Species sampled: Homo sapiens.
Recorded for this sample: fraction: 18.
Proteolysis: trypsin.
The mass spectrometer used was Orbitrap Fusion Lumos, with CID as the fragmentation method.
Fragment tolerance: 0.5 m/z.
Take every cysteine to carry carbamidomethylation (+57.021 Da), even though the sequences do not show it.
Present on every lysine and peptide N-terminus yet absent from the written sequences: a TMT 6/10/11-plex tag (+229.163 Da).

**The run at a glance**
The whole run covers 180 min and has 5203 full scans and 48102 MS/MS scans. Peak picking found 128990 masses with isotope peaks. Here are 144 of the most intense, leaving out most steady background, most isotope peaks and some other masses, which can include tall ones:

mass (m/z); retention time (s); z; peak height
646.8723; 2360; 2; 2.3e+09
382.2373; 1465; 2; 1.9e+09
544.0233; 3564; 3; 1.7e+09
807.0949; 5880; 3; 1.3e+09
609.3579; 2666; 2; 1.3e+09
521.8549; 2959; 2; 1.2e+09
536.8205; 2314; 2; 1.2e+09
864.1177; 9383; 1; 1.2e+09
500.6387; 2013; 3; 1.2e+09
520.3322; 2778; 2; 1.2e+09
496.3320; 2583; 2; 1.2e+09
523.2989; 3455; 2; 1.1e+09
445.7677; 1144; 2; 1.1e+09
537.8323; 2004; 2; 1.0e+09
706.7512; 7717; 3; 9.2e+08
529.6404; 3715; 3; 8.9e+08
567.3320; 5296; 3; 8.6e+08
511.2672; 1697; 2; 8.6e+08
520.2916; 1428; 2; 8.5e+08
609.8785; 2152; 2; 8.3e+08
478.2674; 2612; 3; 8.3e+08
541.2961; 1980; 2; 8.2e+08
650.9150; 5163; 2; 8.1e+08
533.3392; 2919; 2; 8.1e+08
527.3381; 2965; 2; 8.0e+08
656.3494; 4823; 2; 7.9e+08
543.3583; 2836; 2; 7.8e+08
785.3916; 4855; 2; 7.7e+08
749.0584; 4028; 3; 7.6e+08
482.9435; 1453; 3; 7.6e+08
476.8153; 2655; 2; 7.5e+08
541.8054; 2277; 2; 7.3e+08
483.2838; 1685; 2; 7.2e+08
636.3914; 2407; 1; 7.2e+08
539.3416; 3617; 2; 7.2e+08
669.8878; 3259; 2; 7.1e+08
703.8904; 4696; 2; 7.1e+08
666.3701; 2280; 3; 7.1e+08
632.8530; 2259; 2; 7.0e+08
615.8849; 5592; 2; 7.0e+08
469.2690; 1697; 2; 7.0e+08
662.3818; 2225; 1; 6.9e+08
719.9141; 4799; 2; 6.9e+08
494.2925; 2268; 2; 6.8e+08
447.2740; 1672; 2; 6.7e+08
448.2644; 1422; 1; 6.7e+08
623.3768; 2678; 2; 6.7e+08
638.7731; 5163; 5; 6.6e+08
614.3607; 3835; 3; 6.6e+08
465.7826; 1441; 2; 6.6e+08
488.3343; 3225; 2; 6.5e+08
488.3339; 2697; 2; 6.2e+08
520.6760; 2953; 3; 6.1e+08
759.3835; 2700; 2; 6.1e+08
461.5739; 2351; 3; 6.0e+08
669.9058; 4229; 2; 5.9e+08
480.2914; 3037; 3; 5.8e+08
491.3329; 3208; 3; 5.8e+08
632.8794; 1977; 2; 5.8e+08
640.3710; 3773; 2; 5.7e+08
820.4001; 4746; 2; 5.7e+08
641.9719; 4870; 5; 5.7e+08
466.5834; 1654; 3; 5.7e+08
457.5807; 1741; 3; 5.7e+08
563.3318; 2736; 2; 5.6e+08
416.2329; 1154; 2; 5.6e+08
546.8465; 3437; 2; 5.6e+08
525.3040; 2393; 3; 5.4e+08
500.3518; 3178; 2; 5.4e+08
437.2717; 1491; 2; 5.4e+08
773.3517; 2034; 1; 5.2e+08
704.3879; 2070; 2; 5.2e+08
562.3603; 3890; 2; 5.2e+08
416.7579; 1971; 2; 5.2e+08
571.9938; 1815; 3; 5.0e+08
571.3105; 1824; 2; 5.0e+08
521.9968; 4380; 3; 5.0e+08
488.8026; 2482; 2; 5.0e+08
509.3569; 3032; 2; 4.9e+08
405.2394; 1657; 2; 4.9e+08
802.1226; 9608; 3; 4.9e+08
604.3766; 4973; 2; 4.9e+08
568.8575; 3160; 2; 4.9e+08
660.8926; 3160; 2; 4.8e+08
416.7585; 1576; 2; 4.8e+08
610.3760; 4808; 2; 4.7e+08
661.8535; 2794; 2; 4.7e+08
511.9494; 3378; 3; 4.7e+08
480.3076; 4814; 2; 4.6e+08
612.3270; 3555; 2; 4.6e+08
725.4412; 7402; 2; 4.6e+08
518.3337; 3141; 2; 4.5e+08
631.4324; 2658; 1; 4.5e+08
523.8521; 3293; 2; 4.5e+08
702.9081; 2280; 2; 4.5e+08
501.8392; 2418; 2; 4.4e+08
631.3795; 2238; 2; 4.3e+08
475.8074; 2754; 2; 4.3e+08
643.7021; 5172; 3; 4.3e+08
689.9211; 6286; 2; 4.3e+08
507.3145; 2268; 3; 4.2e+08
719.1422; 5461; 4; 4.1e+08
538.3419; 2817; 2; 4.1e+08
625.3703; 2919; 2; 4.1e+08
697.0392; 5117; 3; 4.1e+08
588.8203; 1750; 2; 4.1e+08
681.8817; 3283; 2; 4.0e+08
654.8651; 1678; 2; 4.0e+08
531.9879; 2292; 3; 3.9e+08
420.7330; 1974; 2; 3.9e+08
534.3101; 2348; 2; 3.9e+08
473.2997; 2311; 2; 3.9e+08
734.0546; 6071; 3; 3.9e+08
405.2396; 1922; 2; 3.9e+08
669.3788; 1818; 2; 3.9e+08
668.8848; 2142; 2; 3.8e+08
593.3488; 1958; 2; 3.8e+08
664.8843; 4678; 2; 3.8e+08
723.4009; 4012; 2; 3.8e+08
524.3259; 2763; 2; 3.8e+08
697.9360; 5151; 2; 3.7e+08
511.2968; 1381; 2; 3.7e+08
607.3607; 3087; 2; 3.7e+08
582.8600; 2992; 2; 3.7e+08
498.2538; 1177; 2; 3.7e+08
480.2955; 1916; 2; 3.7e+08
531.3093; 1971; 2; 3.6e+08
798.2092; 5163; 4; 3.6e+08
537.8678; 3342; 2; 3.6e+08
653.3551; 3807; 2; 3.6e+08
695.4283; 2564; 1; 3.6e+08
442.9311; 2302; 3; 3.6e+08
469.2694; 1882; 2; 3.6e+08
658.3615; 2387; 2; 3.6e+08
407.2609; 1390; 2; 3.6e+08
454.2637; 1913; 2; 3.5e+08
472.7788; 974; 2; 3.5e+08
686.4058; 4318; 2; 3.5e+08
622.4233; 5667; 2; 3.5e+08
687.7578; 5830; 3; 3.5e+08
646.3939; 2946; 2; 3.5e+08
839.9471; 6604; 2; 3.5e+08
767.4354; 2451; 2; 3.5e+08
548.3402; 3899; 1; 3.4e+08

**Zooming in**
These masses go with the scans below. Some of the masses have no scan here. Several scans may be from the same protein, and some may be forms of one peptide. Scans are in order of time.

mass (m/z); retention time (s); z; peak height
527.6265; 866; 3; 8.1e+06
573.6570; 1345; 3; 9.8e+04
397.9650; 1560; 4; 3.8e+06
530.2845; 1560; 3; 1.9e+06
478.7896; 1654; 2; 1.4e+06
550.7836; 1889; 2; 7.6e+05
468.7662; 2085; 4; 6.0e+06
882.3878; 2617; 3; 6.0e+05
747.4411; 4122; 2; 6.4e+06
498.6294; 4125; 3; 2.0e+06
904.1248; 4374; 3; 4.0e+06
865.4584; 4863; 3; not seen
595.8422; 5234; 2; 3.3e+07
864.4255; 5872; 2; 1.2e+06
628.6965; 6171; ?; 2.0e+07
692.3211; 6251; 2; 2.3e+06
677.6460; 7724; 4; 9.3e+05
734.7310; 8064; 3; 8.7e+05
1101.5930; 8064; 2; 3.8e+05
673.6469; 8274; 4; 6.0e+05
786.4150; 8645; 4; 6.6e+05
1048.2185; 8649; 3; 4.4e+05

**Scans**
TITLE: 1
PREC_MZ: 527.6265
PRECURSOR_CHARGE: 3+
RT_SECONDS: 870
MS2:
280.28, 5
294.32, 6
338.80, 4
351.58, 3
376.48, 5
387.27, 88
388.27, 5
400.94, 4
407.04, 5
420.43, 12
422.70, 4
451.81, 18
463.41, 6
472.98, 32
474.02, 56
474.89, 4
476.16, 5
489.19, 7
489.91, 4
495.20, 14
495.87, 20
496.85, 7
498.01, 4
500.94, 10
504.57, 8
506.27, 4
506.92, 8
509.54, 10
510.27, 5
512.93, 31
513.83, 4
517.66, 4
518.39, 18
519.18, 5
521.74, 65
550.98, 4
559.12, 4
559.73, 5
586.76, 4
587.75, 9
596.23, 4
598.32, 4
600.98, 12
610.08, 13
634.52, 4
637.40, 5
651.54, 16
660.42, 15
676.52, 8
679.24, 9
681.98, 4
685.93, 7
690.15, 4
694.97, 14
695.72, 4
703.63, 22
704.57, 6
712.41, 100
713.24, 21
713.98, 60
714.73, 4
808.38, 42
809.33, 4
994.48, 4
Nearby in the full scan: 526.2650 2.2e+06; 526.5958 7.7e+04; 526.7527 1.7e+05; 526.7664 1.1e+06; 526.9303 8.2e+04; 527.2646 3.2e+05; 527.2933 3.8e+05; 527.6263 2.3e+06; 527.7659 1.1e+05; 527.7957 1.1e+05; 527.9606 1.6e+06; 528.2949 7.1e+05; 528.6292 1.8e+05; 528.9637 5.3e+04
Fragment assignments: 679.24 -> y6; 808.38 -> y7; 994.48 -> y9; 387.27 -> b3^2+; 451.81 -> b4^2+; 610.08 -> b7^2+; 660.42 -> b8^2+; 600.98 -> b7-18^2+; 651.54 -> b8-18^2+; 694.97 -> b9-18^2+; 521.74 -> precursor-18^3+; 809.33 -> y7 isotope
Potential peptides:
  KADETNTTSR (prob. 99%)

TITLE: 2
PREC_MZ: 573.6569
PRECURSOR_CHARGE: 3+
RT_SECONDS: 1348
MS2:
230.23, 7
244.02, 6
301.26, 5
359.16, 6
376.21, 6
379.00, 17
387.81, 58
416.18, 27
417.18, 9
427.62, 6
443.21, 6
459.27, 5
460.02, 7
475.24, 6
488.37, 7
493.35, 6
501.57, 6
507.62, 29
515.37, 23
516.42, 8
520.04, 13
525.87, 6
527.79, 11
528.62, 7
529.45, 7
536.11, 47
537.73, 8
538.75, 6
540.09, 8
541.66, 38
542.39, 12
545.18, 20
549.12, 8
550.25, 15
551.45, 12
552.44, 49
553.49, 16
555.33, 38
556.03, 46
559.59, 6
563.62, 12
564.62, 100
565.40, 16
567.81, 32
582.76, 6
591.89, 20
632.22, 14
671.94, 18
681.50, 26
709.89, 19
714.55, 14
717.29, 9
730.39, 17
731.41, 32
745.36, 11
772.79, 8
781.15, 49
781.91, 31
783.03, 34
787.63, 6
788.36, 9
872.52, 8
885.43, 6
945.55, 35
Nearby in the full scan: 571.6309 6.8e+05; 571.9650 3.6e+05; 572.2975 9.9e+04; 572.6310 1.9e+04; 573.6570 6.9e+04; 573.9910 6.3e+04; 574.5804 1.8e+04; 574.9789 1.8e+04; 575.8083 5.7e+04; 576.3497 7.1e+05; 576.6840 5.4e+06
Fragment assignments: 376.21 -> y1; 387.81 -> y4^2+; 709.89 -> y10^2+; 301.26 -> b1; 475.24 -> b3; 717.29 -> b5; 945.55 -> b7; 515.37 -> y2-17; 872.52 -> y5-17; 567.81 -> precursor-18^3+; 516.42 -> y2-17 isotope
Potential peptides:
  ASSNQIDQNRK (prob. 60%)

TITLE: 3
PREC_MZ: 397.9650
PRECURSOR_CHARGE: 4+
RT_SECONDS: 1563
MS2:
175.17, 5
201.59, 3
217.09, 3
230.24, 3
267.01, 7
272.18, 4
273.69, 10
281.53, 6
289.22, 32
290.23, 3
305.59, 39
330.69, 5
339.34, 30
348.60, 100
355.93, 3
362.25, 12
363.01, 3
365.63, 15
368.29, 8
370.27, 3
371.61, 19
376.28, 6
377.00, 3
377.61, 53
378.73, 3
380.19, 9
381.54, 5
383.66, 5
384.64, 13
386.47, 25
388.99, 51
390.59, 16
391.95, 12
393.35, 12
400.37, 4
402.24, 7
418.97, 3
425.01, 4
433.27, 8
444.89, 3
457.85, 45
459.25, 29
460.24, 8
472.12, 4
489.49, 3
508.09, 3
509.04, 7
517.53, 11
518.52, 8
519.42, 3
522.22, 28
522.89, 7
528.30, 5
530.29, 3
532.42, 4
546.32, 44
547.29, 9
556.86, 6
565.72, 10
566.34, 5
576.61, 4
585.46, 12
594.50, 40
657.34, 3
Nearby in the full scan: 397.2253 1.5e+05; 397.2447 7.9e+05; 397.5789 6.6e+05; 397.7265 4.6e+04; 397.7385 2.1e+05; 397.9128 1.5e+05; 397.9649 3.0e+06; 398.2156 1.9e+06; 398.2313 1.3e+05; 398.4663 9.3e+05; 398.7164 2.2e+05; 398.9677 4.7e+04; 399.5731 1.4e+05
Fragment assignments: 175.17 -> y1; 289.22 -> y2; 402.24 -> y3; 459.25 -> y4; 546.32 -> y5; 273.69 -> y5^2+; 386.47 -> b1; 457.85 -> b5^2+; 305.59 -> b5^3+; 522.22 -> b6^2+; 348.60 -> b6^3+; 565.72 -> b7^2+; 377.61 -> b7^3+; 594.50 -> b8^2+; 585.46 -> b8-18^2+; 460.24 -> y4 isotope; 547.29 -> y5 isotope
Potential peptides:
  RYLHDESGLNR (prob. 99%)

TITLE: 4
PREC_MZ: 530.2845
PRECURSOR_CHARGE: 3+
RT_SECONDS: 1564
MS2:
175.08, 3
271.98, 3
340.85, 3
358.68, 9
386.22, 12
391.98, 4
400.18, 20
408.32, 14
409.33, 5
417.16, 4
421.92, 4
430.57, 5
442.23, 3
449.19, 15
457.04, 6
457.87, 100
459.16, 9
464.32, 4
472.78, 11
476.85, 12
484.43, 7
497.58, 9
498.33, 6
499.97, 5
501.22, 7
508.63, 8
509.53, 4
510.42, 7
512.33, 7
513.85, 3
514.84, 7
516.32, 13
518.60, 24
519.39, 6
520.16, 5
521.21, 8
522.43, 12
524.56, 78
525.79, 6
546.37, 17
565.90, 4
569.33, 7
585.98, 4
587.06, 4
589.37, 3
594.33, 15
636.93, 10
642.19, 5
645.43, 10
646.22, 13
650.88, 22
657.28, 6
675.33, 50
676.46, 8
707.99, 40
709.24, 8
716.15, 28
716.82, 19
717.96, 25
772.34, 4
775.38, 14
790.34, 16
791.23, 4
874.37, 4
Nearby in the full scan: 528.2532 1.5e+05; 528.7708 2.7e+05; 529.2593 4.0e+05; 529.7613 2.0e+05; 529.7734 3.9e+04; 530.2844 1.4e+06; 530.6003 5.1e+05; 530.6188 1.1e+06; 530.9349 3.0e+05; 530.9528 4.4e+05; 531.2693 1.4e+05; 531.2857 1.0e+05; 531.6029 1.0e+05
Same neutral mass as scan 3, in a different charge state and at about the same time. The peaks in common include scan 3's b1, b5^2+, b6^2+, b7^2+, b8^2+, y1, y4 and y5.
Fragment assignments: 175.08 -> y1; 459.16 -> y4; 546.37 -> y5; 675.33 -> y6; 790.34 -> y7; 464.32 -> y8^2+; 386.22 -> b1; 400.18 -> b4^2+; 457.87 -> b5^2+; 522.43 -> b6^2+; 565.90 -> b7^2+; 594.33 -> b8^2+; 650.88 -> b9^2+; 707.99 -> b10^2+; 442.23 -> y4-17; 645.43 -> b3-17; 524.56 -> precursor-18^3+; 676.46 -> y6 isotope; 791.23 -> y7 isotope
Potential peptides:
  RYLHDESGLNR (prob. 99%)

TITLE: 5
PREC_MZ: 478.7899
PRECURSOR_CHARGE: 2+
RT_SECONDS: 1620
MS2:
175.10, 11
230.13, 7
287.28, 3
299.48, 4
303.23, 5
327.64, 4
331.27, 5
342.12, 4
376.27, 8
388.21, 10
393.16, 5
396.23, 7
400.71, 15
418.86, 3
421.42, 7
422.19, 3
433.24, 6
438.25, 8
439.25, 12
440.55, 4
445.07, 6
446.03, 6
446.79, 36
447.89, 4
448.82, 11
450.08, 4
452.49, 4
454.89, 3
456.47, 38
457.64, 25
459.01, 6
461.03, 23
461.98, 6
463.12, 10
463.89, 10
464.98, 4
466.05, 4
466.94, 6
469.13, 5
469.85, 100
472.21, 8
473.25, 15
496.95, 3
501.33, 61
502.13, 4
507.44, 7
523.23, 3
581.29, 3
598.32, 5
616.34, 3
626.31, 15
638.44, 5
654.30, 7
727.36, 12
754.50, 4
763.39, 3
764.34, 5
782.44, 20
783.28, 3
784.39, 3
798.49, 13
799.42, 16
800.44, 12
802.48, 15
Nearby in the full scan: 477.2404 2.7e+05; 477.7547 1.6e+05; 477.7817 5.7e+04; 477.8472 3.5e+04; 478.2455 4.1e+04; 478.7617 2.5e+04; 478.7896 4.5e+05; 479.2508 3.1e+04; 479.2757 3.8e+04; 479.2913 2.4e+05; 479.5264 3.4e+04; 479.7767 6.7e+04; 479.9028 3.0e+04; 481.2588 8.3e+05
Fragment assignments: 175.10 -> y1; 456.47 -> y4; 626.31 -> y6; 331.27 -> b1; 388.21 -> b2; 501.33 -> b3; 598.32 -> b4; 782.44 -> b6; 342.12 -> y3-17; 438.25 -> y4-18; 439.25 -> y4-17; 303.23 -> a1; 473.25 -> a3; 754.50 -> a6; 469.85 -> precursor-18^2+; 502.13 -> b3 isotope; 783.28 -> b6 isotope
Potential peptides:
  TGLPPSR (prob. 85%)

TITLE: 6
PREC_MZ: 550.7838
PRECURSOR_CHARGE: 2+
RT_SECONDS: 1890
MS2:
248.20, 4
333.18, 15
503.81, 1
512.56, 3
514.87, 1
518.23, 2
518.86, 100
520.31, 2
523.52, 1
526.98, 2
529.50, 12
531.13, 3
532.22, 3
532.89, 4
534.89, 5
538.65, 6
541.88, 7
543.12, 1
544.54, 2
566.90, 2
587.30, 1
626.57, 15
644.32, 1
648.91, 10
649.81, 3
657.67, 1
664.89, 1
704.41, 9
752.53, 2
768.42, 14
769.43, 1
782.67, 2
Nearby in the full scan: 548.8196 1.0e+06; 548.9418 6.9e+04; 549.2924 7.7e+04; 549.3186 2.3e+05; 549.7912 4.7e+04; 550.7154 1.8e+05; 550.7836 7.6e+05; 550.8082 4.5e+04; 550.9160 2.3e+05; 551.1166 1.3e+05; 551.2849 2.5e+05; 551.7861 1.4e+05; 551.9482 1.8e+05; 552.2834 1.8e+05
Fragment assignments: 333.18 -> y3; 768.42 -> b4; 541.88 -> precursor-18^2+; 769.43 -> b4 isotope
Potential peptides:
  YLM[Oxidation]DTGR (prob. 60%)

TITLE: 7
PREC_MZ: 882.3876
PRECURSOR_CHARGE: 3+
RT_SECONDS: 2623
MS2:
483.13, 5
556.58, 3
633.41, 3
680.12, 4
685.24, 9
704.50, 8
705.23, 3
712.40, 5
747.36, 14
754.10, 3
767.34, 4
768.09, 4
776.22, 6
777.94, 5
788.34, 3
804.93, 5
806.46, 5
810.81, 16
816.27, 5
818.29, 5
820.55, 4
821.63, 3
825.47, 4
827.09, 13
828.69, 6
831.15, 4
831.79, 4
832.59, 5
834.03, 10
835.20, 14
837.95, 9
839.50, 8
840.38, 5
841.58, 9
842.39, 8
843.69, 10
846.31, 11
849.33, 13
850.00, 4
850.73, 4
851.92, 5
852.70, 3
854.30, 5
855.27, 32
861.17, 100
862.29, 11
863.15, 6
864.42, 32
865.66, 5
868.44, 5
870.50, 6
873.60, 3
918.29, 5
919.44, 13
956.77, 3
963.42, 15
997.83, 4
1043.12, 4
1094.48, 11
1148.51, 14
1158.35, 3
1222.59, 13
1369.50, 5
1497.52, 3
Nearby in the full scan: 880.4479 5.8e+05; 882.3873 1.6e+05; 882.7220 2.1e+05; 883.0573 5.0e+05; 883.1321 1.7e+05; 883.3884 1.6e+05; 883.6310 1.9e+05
Fragment assignments: 633.41 -> y6; 747.36 -> y8; 919.44 -> y10; 1148.51 -> y13; 712.40 -> y15^2+; 776.22 -> y16^2+; 963.42 -> b6; 1094.48 -> b7; 1222.59 -> b8; 1369.50 -> b9; 1497.52 -> b10; 777.94 -> b11^2+; 806.46 -> b12^2+; 843.69 -> b22^3+; 767.34 -> y16-18^2+; 855.27 -> b13-18^2+
Potential peptides:
  M[Oxidation]QAQMQMQM[Oxidation]QGGDGDGGALGHHV (prob. 80%)
  MQAQM[Oxidation]QMQM[Oxidation]QGGDGDGGALGHHV (prob. 20%)
The fragments leave the site open.

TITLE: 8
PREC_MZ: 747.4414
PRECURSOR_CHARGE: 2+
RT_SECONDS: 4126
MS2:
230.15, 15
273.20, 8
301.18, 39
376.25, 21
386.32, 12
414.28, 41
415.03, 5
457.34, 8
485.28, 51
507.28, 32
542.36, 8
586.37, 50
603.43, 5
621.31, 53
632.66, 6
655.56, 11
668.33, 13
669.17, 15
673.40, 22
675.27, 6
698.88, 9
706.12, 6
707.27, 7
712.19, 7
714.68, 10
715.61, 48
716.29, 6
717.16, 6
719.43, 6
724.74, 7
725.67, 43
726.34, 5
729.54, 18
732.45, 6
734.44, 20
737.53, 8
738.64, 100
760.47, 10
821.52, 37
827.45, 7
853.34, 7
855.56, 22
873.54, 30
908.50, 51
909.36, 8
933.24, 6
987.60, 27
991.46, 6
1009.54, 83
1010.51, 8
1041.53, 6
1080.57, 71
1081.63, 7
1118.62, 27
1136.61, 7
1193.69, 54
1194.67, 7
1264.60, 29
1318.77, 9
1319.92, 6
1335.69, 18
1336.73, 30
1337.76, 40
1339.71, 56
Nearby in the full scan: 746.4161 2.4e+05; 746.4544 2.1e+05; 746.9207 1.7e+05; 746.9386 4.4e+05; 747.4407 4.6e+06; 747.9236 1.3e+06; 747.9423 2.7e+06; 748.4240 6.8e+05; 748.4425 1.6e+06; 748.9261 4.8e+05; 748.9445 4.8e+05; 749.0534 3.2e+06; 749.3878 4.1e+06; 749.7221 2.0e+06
Fragment assignments: 376.25 -> y1; 507.28 -> y2; 621.31 -> y3; 734.44 -> y4; 821.52 -> y5; 908.50 -> y6; 1009.54 -> y7; 1080.57 -> y8; 1193.69 -> y9; 301.18 -> b1; 414.28 -> b2; 485.28 -> b3; 586.37 -> b4; 673.40 -> b5; 760.47 -> b6; 873.54 -> b7; 987.60 -> b8; 1118.62 -> b9; 603.43 -> y3-18; 991.46 -> y7-18; 855.56 -> b7-18; 273.20 -> a1; 386.32 -> a2; 457.34 -> a3; 732.45 -> a6; 738.64 -> precursor-18^2+; 909.36 -> y6 isotope; 1010.51 -> y7 isotope; 1081.63 -> y8 isotope; 1194.67 -> y9 isotope
Potential peptides:
  ALATSSINMK (prob. 99%)

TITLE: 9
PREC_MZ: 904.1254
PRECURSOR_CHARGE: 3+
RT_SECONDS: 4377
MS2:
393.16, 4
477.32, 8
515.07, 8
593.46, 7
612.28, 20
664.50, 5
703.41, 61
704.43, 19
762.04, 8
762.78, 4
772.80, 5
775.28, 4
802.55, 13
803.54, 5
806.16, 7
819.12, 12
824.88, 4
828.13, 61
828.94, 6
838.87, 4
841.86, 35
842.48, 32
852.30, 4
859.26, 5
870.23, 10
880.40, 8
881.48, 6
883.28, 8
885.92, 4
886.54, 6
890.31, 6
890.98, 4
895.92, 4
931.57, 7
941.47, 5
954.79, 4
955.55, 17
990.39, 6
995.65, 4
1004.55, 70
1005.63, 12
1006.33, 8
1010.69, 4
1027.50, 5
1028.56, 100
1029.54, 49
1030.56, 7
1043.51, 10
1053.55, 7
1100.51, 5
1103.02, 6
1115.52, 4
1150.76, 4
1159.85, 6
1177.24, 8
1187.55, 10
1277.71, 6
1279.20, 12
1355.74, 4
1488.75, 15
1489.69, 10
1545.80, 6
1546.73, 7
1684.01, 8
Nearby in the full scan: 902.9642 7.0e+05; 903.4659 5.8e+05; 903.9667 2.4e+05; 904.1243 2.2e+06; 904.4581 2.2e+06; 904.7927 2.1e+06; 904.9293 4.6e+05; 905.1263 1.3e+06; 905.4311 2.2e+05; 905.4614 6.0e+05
Fragment assignments: 477.32 -> y2; 703.41 -> y4; 802.55 -> y5; 931.57 -> y6; 1028.56 -> y7; 515.07 -> y7^2+; 612.28 -> y9^2+; 806.16 -> y13^2+; 1103.02 -> y19^2+; 393.16 -> b1; 593.46 -> b3; 664.50 -> b4; 880.40 -> b6; 1043.51 -> b7; 1100.51 -> b8; 1187.55 -> b9; 1488.75 -> b12; 1545.80 -> b13; 841.86 -> b14^2+; 1004.55 -> b17^2+; 1355.74 -> b11-18; 704.43 -> y4 isotope; 803.54 -> y5 isotope; 1029.54 -> y7 isotope; 1489.69 -> b12 isotope; 1546.73 -> b13 isotope
Potential peptides:
  YLSASEYGSSVDGHPEVPETK (prob. 99%)

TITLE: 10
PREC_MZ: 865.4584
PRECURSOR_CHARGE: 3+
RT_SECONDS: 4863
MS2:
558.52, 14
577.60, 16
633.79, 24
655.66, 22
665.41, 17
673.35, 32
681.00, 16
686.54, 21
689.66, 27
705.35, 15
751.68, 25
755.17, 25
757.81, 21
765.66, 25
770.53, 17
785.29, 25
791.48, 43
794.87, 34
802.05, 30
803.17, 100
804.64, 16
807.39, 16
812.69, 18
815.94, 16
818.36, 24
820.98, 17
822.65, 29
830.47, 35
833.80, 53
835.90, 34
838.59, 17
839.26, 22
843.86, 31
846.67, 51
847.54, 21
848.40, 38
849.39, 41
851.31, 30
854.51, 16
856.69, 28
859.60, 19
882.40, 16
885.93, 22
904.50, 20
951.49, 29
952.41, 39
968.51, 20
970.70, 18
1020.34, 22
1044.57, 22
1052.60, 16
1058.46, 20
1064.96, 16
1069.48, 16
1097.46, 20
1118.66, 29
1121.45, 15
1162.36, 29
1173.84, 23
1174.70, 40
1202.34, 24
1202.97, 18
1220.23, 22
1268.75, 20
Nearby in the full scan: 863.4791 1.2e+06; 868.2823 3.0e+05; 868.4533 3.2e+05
Fragment assignments: 951.49 -> y8; 1052.60 -> y9; 1268.75 -> y11; 970.70 -> y18^2+; 968.51 -> b8; 822.65 -> b15^2+; 1118.66 -> b20^2+; 1162.36 -> b21^2+; 859.60 -> precursor-18^3+
Potential peptides:
  AEAGPVTLGTTVDTTHLENVSPR (prob. 99%)

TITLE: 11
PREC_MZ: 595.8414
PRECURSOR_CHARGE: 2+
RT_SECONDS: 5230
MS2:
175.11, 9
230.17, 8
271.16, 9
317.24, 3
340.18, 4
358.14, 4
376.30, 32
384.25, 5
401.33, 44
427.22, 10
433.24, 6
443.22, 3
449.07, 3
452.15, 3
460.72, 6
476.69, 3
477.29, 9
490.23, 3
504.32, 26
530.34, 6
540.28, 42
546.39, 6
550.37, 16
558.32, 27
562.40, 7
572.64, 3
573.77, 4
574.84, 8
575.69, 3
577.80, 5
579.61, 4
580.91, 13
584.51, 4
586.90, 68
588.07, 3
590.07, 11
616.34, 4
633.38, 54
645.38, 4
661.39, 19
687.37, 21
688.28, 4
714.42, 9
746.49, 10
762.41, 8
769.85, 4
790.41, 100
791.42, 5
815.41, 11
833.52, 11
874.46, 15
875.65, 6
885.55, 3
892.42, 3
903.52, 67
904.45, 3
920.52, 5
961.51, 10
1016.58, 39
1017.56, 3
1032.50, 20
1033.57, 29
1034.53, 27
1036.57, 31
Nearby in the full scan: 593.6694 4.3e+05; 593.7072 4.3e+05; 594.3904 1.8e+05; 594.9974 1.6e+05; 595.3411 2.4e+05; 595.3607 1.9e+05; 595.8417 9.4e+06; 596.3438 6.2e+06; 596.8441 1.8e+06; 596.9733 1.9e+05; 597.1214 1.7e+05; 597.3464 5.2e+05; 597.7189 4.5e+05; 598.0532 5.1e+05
Fragment assignments: 175.11 -> y1; 401.33 -> y3; 530.34 -> y4; 714.42 -> y6; 874.46 -> y7; 317.24 -> b1; 477.29 -> b2; 661.39 -> b4; 790.41 -> b5; 903.52 -> b6; 1016.58 -> b7; 271.16 -> y2-17; 384.25 -> y3-17; 885.55 -> b6-18; 562.40 -> a3; 762.41 -> a5; 586.90 -> precursor-18^2+; 791.42 -> b5 isotope; 875.65 -> y7 isotope; 904.45 -> b6 isotope; 1017.56 -> b7 isotope
Potential peptides:
  SCLAELLR (prob. 99%)

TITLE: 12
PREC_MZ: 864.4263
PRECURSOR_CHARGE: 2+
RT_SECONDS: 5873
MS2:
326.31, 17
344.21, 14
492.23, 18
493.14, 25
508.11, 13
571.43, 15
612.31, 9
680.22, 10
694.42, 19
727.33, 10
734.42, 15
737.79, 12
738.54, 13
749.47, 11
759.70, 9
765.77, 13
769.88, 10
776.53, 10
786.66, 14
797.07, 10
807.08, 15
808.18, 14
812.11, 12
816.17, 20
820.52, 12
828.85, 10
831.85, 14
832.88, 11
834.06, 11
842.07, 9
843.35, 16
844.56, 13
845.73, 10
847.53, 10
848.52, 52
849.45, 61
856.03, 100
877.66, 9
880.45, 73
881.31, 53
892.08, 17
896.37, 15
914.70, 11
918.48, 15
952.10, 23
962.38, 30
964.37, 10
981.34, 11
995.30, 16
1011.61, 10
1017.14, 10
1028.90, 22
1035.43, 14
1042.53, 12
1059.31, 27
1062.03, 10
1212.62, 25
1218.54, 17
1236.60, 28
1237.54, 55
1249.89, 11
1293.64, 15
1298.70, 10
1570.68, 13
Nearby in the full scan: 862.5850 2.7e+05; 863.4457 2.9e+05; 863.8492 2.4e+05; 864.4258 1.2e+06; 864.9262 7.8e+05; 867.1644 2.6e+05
Fragment assignments: 492.23 -> y4; 694.42 -> y6; 880.45 -> y8; 995.30 -> y9; 1237.54 -> y11; 344.21 -> b1; 848.52 -> b5; 1236.60 -> b9; 1293.64 -> b10; 1218.54 -> b9-18; 820.52 -> a5; 881.31 -> y8 isotope
Potential peptides:
  NFLEDGESDGFLR (prob. 70%)

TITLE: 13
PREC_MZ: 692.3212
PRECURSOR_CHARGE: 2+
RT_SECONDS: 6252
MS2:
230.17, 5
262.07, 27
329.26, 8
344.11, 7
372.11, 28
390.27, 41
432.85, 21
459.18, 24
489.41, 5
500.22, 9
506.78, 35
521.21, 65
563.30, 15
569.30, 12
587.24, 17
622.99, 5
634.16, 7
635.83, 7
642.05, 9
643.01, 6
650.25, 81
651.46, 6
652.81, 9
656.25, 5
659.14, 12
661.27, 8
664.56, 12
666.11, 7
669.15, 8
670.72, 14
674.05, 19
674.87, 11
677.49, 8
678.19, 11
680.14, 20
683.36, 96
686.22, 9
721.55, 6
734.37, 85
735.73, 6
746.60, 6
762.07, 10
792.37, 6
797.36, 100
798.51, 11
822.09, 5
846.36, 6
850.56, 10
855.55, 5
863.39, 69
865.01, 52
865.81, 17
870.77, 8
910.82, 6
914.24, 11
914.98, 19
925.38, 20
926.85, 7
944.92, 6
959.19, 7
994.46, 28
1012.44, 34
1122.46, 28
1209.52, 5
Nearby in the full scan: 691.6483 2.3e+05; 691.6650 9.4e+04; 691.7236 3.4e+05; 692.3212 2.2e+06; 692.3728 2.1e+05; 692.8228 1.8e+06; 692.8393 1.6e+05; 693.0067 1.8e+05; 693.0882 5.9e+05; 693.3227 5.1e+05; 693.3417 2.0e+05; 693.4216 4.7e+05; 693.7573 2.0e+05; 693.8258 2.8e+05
Fragment assignments: no ion series assigned
Potential peptides: unassigned

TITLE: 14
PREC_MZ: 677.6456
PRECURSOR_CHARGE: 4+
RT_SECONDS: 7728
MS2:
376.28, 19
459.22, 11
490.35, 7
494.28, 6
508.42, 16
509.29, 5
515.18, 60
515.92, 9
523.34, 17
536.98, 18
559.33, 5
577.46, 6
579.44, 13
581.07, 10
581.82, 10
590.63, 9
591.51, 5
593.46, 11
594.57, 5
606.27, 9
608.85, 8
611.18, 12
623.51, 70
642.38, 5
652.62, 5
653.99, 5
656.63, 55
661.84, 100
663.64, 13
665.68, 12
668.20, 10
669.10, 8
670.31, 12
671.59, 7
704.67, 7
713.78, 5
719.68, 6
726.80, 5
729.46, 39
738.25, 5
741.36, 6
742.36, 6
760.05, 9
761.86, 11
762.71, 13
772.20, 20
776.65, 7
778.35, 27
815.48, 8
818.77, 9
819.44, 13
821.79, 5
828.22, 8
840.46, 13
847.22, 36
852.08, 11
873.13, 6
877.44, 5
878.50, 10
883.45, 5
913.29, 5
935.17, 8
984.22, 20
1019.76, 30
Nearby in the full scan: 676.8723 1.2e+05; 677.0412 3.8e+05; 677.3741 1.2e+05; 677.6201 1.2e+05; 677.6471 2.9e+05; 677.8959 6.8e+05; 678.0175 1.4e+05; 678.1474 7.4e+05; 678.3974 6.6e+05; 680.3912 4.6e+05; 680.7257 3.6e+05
Fragment assignments: 376.28 -> y1; 523.34 -> y2; 670.31 -> y3; 741.36 -> y4; 840.46 -> y5; 761.86 -> y9^2+; 818.77 -> y10^2+; 847.22 -> y11^2+; 490.35 -> b2; 577.46 -> b3; 878.50 -> b6; 536.98 -> b8^2+; 593.46 -> b9^2+; 515.18 -> b10^3+; 623.51 -> b13^3+; 984.22 -> b14^2+; 656.63 -> b14^3+; 1019.76 -> b15^2+; 729.46 -> b16^3+; 508.42 -> b7^2+ or y9^3+
Potential peptides:
  FISPFGHGLKPLDVAFM[Oxidation]K (prob. 99%)

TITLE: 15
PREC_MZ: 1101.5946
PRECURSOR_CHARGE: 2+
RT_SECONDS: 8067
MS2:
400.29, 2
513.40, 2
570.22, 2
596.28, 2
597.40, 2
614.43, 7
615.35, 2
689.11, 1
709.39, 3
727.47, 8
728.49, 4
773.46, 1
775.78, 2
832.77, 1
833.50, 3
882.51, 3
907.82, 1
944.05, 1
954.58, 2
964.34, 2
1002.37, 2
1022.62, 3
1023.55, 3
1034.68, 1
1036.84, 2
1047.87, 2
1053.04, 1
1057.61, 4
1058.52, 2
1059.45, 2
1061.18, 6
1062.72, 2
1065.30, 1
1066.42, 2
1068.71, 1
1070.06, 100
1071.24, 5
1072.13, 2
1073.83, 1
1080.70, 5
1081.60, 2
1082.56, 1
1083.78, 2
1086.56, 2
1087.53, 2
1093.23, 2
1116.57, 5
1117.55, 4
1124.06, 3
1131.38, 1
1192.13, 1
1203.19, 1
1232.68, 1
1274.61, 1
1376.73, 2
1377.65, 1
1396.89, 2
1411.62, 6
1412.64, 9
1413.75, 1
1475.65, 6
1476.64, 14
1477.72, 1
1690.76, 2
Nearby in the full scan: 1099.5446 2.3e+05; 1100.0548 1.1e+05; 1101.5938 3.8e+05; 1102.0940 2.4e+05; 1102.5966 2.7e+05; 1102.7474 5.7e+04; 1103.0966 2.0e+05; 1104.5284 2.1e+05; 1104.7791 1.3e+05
Fragment assignments: 1002.37 -> y8; 1116.57 -> y9; 1475.65 -> y12; 513.40 -> b3; 614.43 -> b4; 727.47 -> b5; 1086.56 -> b8; 709.39 -> b5-18; 1412.64 -> b11-18; 615.35 -> b4 isotope; 728.49 -> b5 isotope; 1117.55 -> y9 isotope
Potential peptides:
  GLLTIPM[Oxidation]DNTEVAQWLR (prob. 90%)

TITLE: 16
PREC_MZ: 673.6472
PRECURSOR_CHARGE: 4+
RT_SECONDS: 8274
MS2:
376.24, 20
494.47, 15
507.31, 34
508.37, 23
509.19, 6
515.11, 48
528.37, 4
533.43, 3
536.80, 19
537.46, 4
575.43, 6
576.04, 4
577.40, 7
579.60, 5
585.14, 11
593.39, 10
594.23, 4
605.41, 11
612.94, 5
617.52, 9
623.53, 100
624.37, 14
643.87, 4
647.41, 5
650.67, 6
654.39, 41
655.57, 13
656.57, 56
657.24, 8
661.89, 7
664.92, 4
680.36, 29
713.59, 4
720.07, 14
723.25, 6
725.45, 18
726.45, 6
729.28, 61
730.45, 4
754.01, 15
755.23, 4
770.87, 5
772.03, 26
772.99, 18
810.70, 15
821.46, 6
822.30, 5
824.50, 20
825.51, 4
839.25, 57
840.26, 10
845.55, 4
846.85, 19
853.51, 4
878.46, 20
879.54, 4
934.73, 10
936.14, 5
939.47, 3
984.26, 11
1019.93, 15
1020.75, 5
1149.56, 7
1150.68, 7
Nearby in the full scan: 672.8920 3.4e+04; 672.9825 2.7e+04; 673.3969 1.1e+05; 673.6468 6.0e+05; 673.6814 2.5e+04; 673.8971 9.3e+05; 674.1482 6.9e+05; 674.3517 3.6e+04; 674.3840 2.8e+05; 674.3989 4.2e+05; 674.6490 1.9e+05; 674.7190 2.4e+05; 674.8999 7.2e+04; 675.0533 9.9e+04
Against scan 14, this peptide measures about 15.99 Da lighter. The peaks in common include scan 14's b9^2+, b10^3+, b13^3+, b14^2+, b14^3+, b15^2+, b16^3+ and y1. Shifted by that mass, divided by the ion's charge: scan 14's y2 to 507.31, y3 to 654.39, y4 to 725.45, y5 to 824.50, y9^2+ to 754.01.
Fragment assignments: 376.24 -> y1; 507.31 -> y2; 654.39 -> y3; 725.45 -> y4; 824.50 -> y5; 939.47 -> y6; 575.43 -> y8^2+; 754.01 -> y9^2+; 810.70 -> y10^2+; 839.25 -> y11^2+; 605.41 -> y12^3+; 936.14 -> y13^2+; 577.40 -> b3; 821.46 -> b5; 878.46 -> b6; 536.80 -> b8^2+; 593.39 -> b9^2+; 772.03 -> b10^2+; 515.11 -> b10^3+; 934.73 -> b13^2+; 623.53 -> b13^3+; 984.26 -> b14^2+; 656.57 -> b14^3+; 1019.93 -> b15^2+; 680.36 -> b15^3+; 729.28 -> b16^3+; 655.57 -> y3 isotope; 726.45 -> y4 isotope; 825.51 -> y5 isotope; 879.54 -> b6 isotope
Potential peptides:
  FISPFGHGLKPLDVAFMK (prob. 99%)

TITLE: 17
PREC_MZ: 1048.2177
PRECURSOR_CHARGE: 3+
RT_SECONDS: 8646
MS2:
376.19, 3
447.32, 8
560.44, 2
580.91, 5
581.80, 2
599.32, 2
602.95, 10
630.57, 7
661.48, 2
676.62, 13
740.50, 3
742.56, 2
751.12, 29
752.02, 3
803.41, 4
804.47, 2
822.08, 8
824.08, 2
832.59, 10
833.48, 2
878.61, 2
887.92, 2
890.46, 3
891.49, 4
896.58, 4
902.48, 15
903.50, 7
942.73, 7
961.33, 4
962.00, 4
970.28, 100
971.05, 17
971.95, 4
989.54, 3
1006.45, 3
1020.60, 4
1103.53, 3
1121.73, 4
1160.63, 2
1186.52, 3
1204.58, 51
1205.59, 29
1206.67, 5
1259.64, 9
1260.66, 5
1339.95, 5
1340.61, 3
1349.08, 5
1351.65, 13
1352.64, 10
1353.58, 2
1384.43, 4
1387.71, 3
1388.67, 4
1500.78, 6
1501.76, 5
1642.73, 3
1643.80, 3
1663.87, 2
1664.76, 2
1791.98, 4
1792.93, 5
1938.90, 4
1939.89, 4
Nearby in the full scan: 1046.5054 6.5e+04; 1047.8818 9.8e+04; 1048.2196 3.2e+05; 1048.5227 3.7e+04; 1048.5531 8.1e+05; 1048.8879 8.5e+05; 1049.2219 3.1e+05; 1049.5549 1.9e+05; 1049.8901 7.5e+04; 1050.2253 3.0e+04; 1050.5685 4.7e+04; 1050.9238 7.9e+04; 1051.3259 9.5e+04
Fragment assignments: 376.19 -> y1; 447.32 -> y2; 560.44 -> y3; 661.48 -> y4; 891.49 -> y6; 1006.45 -> y7; 1204.58 -> y9; 602.95 -> y9^2+; 1351.65 -> y10; 676.62 -> y10^2+; 740.50 -> y11^2+; 1642.73 -> y12; 822.08 -> y12^2+; 878.61 -> y13^2+; 942.73 -> y14^2+; 1020.60 -> y16^2+; 803.41 -> b5; 902.48 -> b6; 989.54 -> b7; 1103.53 -> b8; 1160.63 -> b9; 1259.64 -> b10; 1387.71 -> b11; 1500.78 -> b12; 751.12 -> b12^2+; 1663.87 -> b13; 832.59 -> b13^2+; 1791.98 -> b14; 896.58 -> b14^2+; 1938.90 -> b15; 970.28 -> b15^2+; 1186.52 -> y9-18; 804.47 -> b5 isotope; 903.50 -> b6 isotope; 1205.59 -> y9 isotope; 1260.66 -> b10 isotope; 1352.64 -> y10 isotope; 1501.76 -> b12 isotope; 1643.80 -> y12 isotope; 1664.76 -> b13 isotope; 1792.93 -> b14 isotope; 1939.89 -> b15 isotope
Potential peptides:
  LMSELVSNGVQIYQFPTDDDTIAK (prob. 99%)

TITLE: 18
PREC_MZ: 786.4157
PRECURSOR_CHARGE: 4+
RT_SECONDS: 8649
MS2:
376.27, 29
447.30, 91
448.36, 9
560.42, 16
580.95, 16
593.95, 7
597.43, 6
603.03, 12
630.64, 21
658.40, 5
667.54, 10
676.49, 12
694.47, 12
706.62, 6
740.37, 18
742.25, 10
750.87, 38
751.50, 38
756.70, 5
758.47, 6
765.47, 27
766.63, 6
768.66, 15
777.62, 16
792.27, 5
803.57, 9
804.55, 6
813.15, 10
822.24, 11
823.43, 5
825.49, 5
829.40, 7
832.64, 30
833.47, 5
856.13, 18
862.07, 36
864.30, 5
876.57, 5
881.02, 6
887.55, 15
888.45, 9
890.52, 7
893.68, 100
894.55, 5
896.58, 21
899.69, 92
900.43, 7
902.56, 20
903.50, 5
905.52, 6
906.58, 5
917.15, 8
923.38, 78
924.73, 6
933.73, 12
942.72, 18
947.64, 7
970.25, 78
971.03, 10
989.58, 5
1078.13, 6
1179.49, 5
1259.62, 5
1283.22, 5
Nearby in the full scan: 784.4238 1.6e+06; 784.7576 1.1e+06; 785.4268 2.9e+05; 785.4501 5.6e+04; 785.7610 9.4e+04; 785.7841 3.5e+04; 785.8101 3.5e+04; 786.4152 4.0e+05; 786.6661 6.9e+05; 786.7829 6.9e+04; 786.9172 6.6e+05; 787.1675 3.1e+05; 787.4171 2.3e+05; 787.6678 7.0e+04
Same neutral mass as scan 17, in a different charge state and at about the same time. Recurring here: that scan's y1, y2, y3, y9^2+, y10^2+, y11^2+, y12^2+ and y14^2+.
Fragment assignments: 376.27 -> y1; 447.30 -> y2; 560.42 -> y3; 603.03 -> y9^2+; 676.49 -> y10^2+; 740.37 -> y11^2+; 822.24 -> y12^2+; 942.72 -> y14^2+; 803.57 -> b5; 902.56 -> b6; 989.58 -> b7; 580.95 -> b9^2+; 1259.62 -> b10; 630.64 -> b10^2+; 694.47 -> b11^2+; 750.87 -> b12^2+; 832.64 -> b13^2+; 896.58 -> b14^2+; 970.25 -> b15^2+; 758.47 -> y5-18; 813.15 -> y12-18^2+; 933.73 -> y14-18^2+; 887.55 -> b14-18^2+; 448.36 -> y2 isotope; 804.55 -> b5 isotope; 903.50 -> b6 isotope
Potential peptides:
  LMSELVSNGVQIYQFPTDDDTIAK (prob. 90%)

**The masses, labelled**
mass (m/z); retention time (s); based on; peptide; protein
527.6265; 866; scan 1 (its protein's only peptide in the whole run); KADETNTTSR; MAP7D3 (rests on one peptide)
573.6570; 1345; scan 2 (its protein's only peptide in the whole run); ASSNQIDQNRK (uncertain); TTC14, if the peptide is right (rests on one peptide)
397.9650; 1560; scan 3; RYLHDESGLNR; SEPTIN2
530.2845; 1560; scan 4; RYLHDESGLNR; SEPTIN2
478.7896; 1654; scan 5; TGLPPSR; FIP1L1
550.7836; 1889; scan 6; YLM[Oxidation]DTGR (uncertain); EHBP1, if the peptide is right
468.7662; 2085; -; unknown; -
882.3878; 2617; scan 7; M[Oxidation]QAQMQMQM[Oxidation]QGGDGDGGALGHHV (site uncertain); SEPTIN2
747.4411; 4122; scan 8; ALATSSINMK; EHBP1
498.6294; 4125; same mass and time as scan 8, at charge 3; ALATSSINMK; EHBP1
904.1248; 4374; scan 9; YLSASEYGSSVDGHPEVPETK; AFAP1L2
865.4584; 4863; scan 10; AEAGPVTLGTTVDTTHLENVSPR; AFAP1L2
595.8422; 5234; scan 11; SCLAELLR; AFAP1L2
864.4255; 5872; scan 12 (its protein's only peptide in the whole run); NFLEDGESDGFLR (uncertain); TMEM59, if the peptide is right (rests on one peptide)
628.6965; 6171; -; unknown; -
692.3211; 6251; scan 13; unknown; -
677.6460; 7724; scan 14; FISPFGHGLKPLDVAFM[Oxidation]K; SEPTIN2
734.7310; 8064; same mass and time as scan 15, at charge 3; GLLTIPM[Oxidation]DNTEVAQWLR; GBF1
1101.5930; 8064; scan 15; GLLTIPM[Oxidation]DNTEVAQWLR; GBF1
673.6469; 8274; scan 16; FISPFGHGLKPLDVAFMK; SEPTIN2
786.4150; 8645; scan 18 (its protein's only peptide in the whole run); LMSELVSNGVQIYQFPTDDDTIAK; SEPTIN10 (rests on one peptide)
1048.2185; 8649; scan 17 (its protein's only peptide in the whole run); LMSELVSNGVQIYQFPTDDDTIAK; SEPTIN10 (rests on one peptide)

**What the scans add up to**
- Scans 3, 4, 7, 14 and 16: 3 peptides of Septin-2 (SEPTIN2, Q15019). These scans cover residues 128-138, 152-169 and 339-361 of its 361 residues.
- Scans 9, 10 and 11: 3 peptides of Actin filament-associated protein 1-like 2 (AFAP1L2, Q8N4X5). These scans cover residues 35-42, 301-321 and 747-769 of its 818 residues.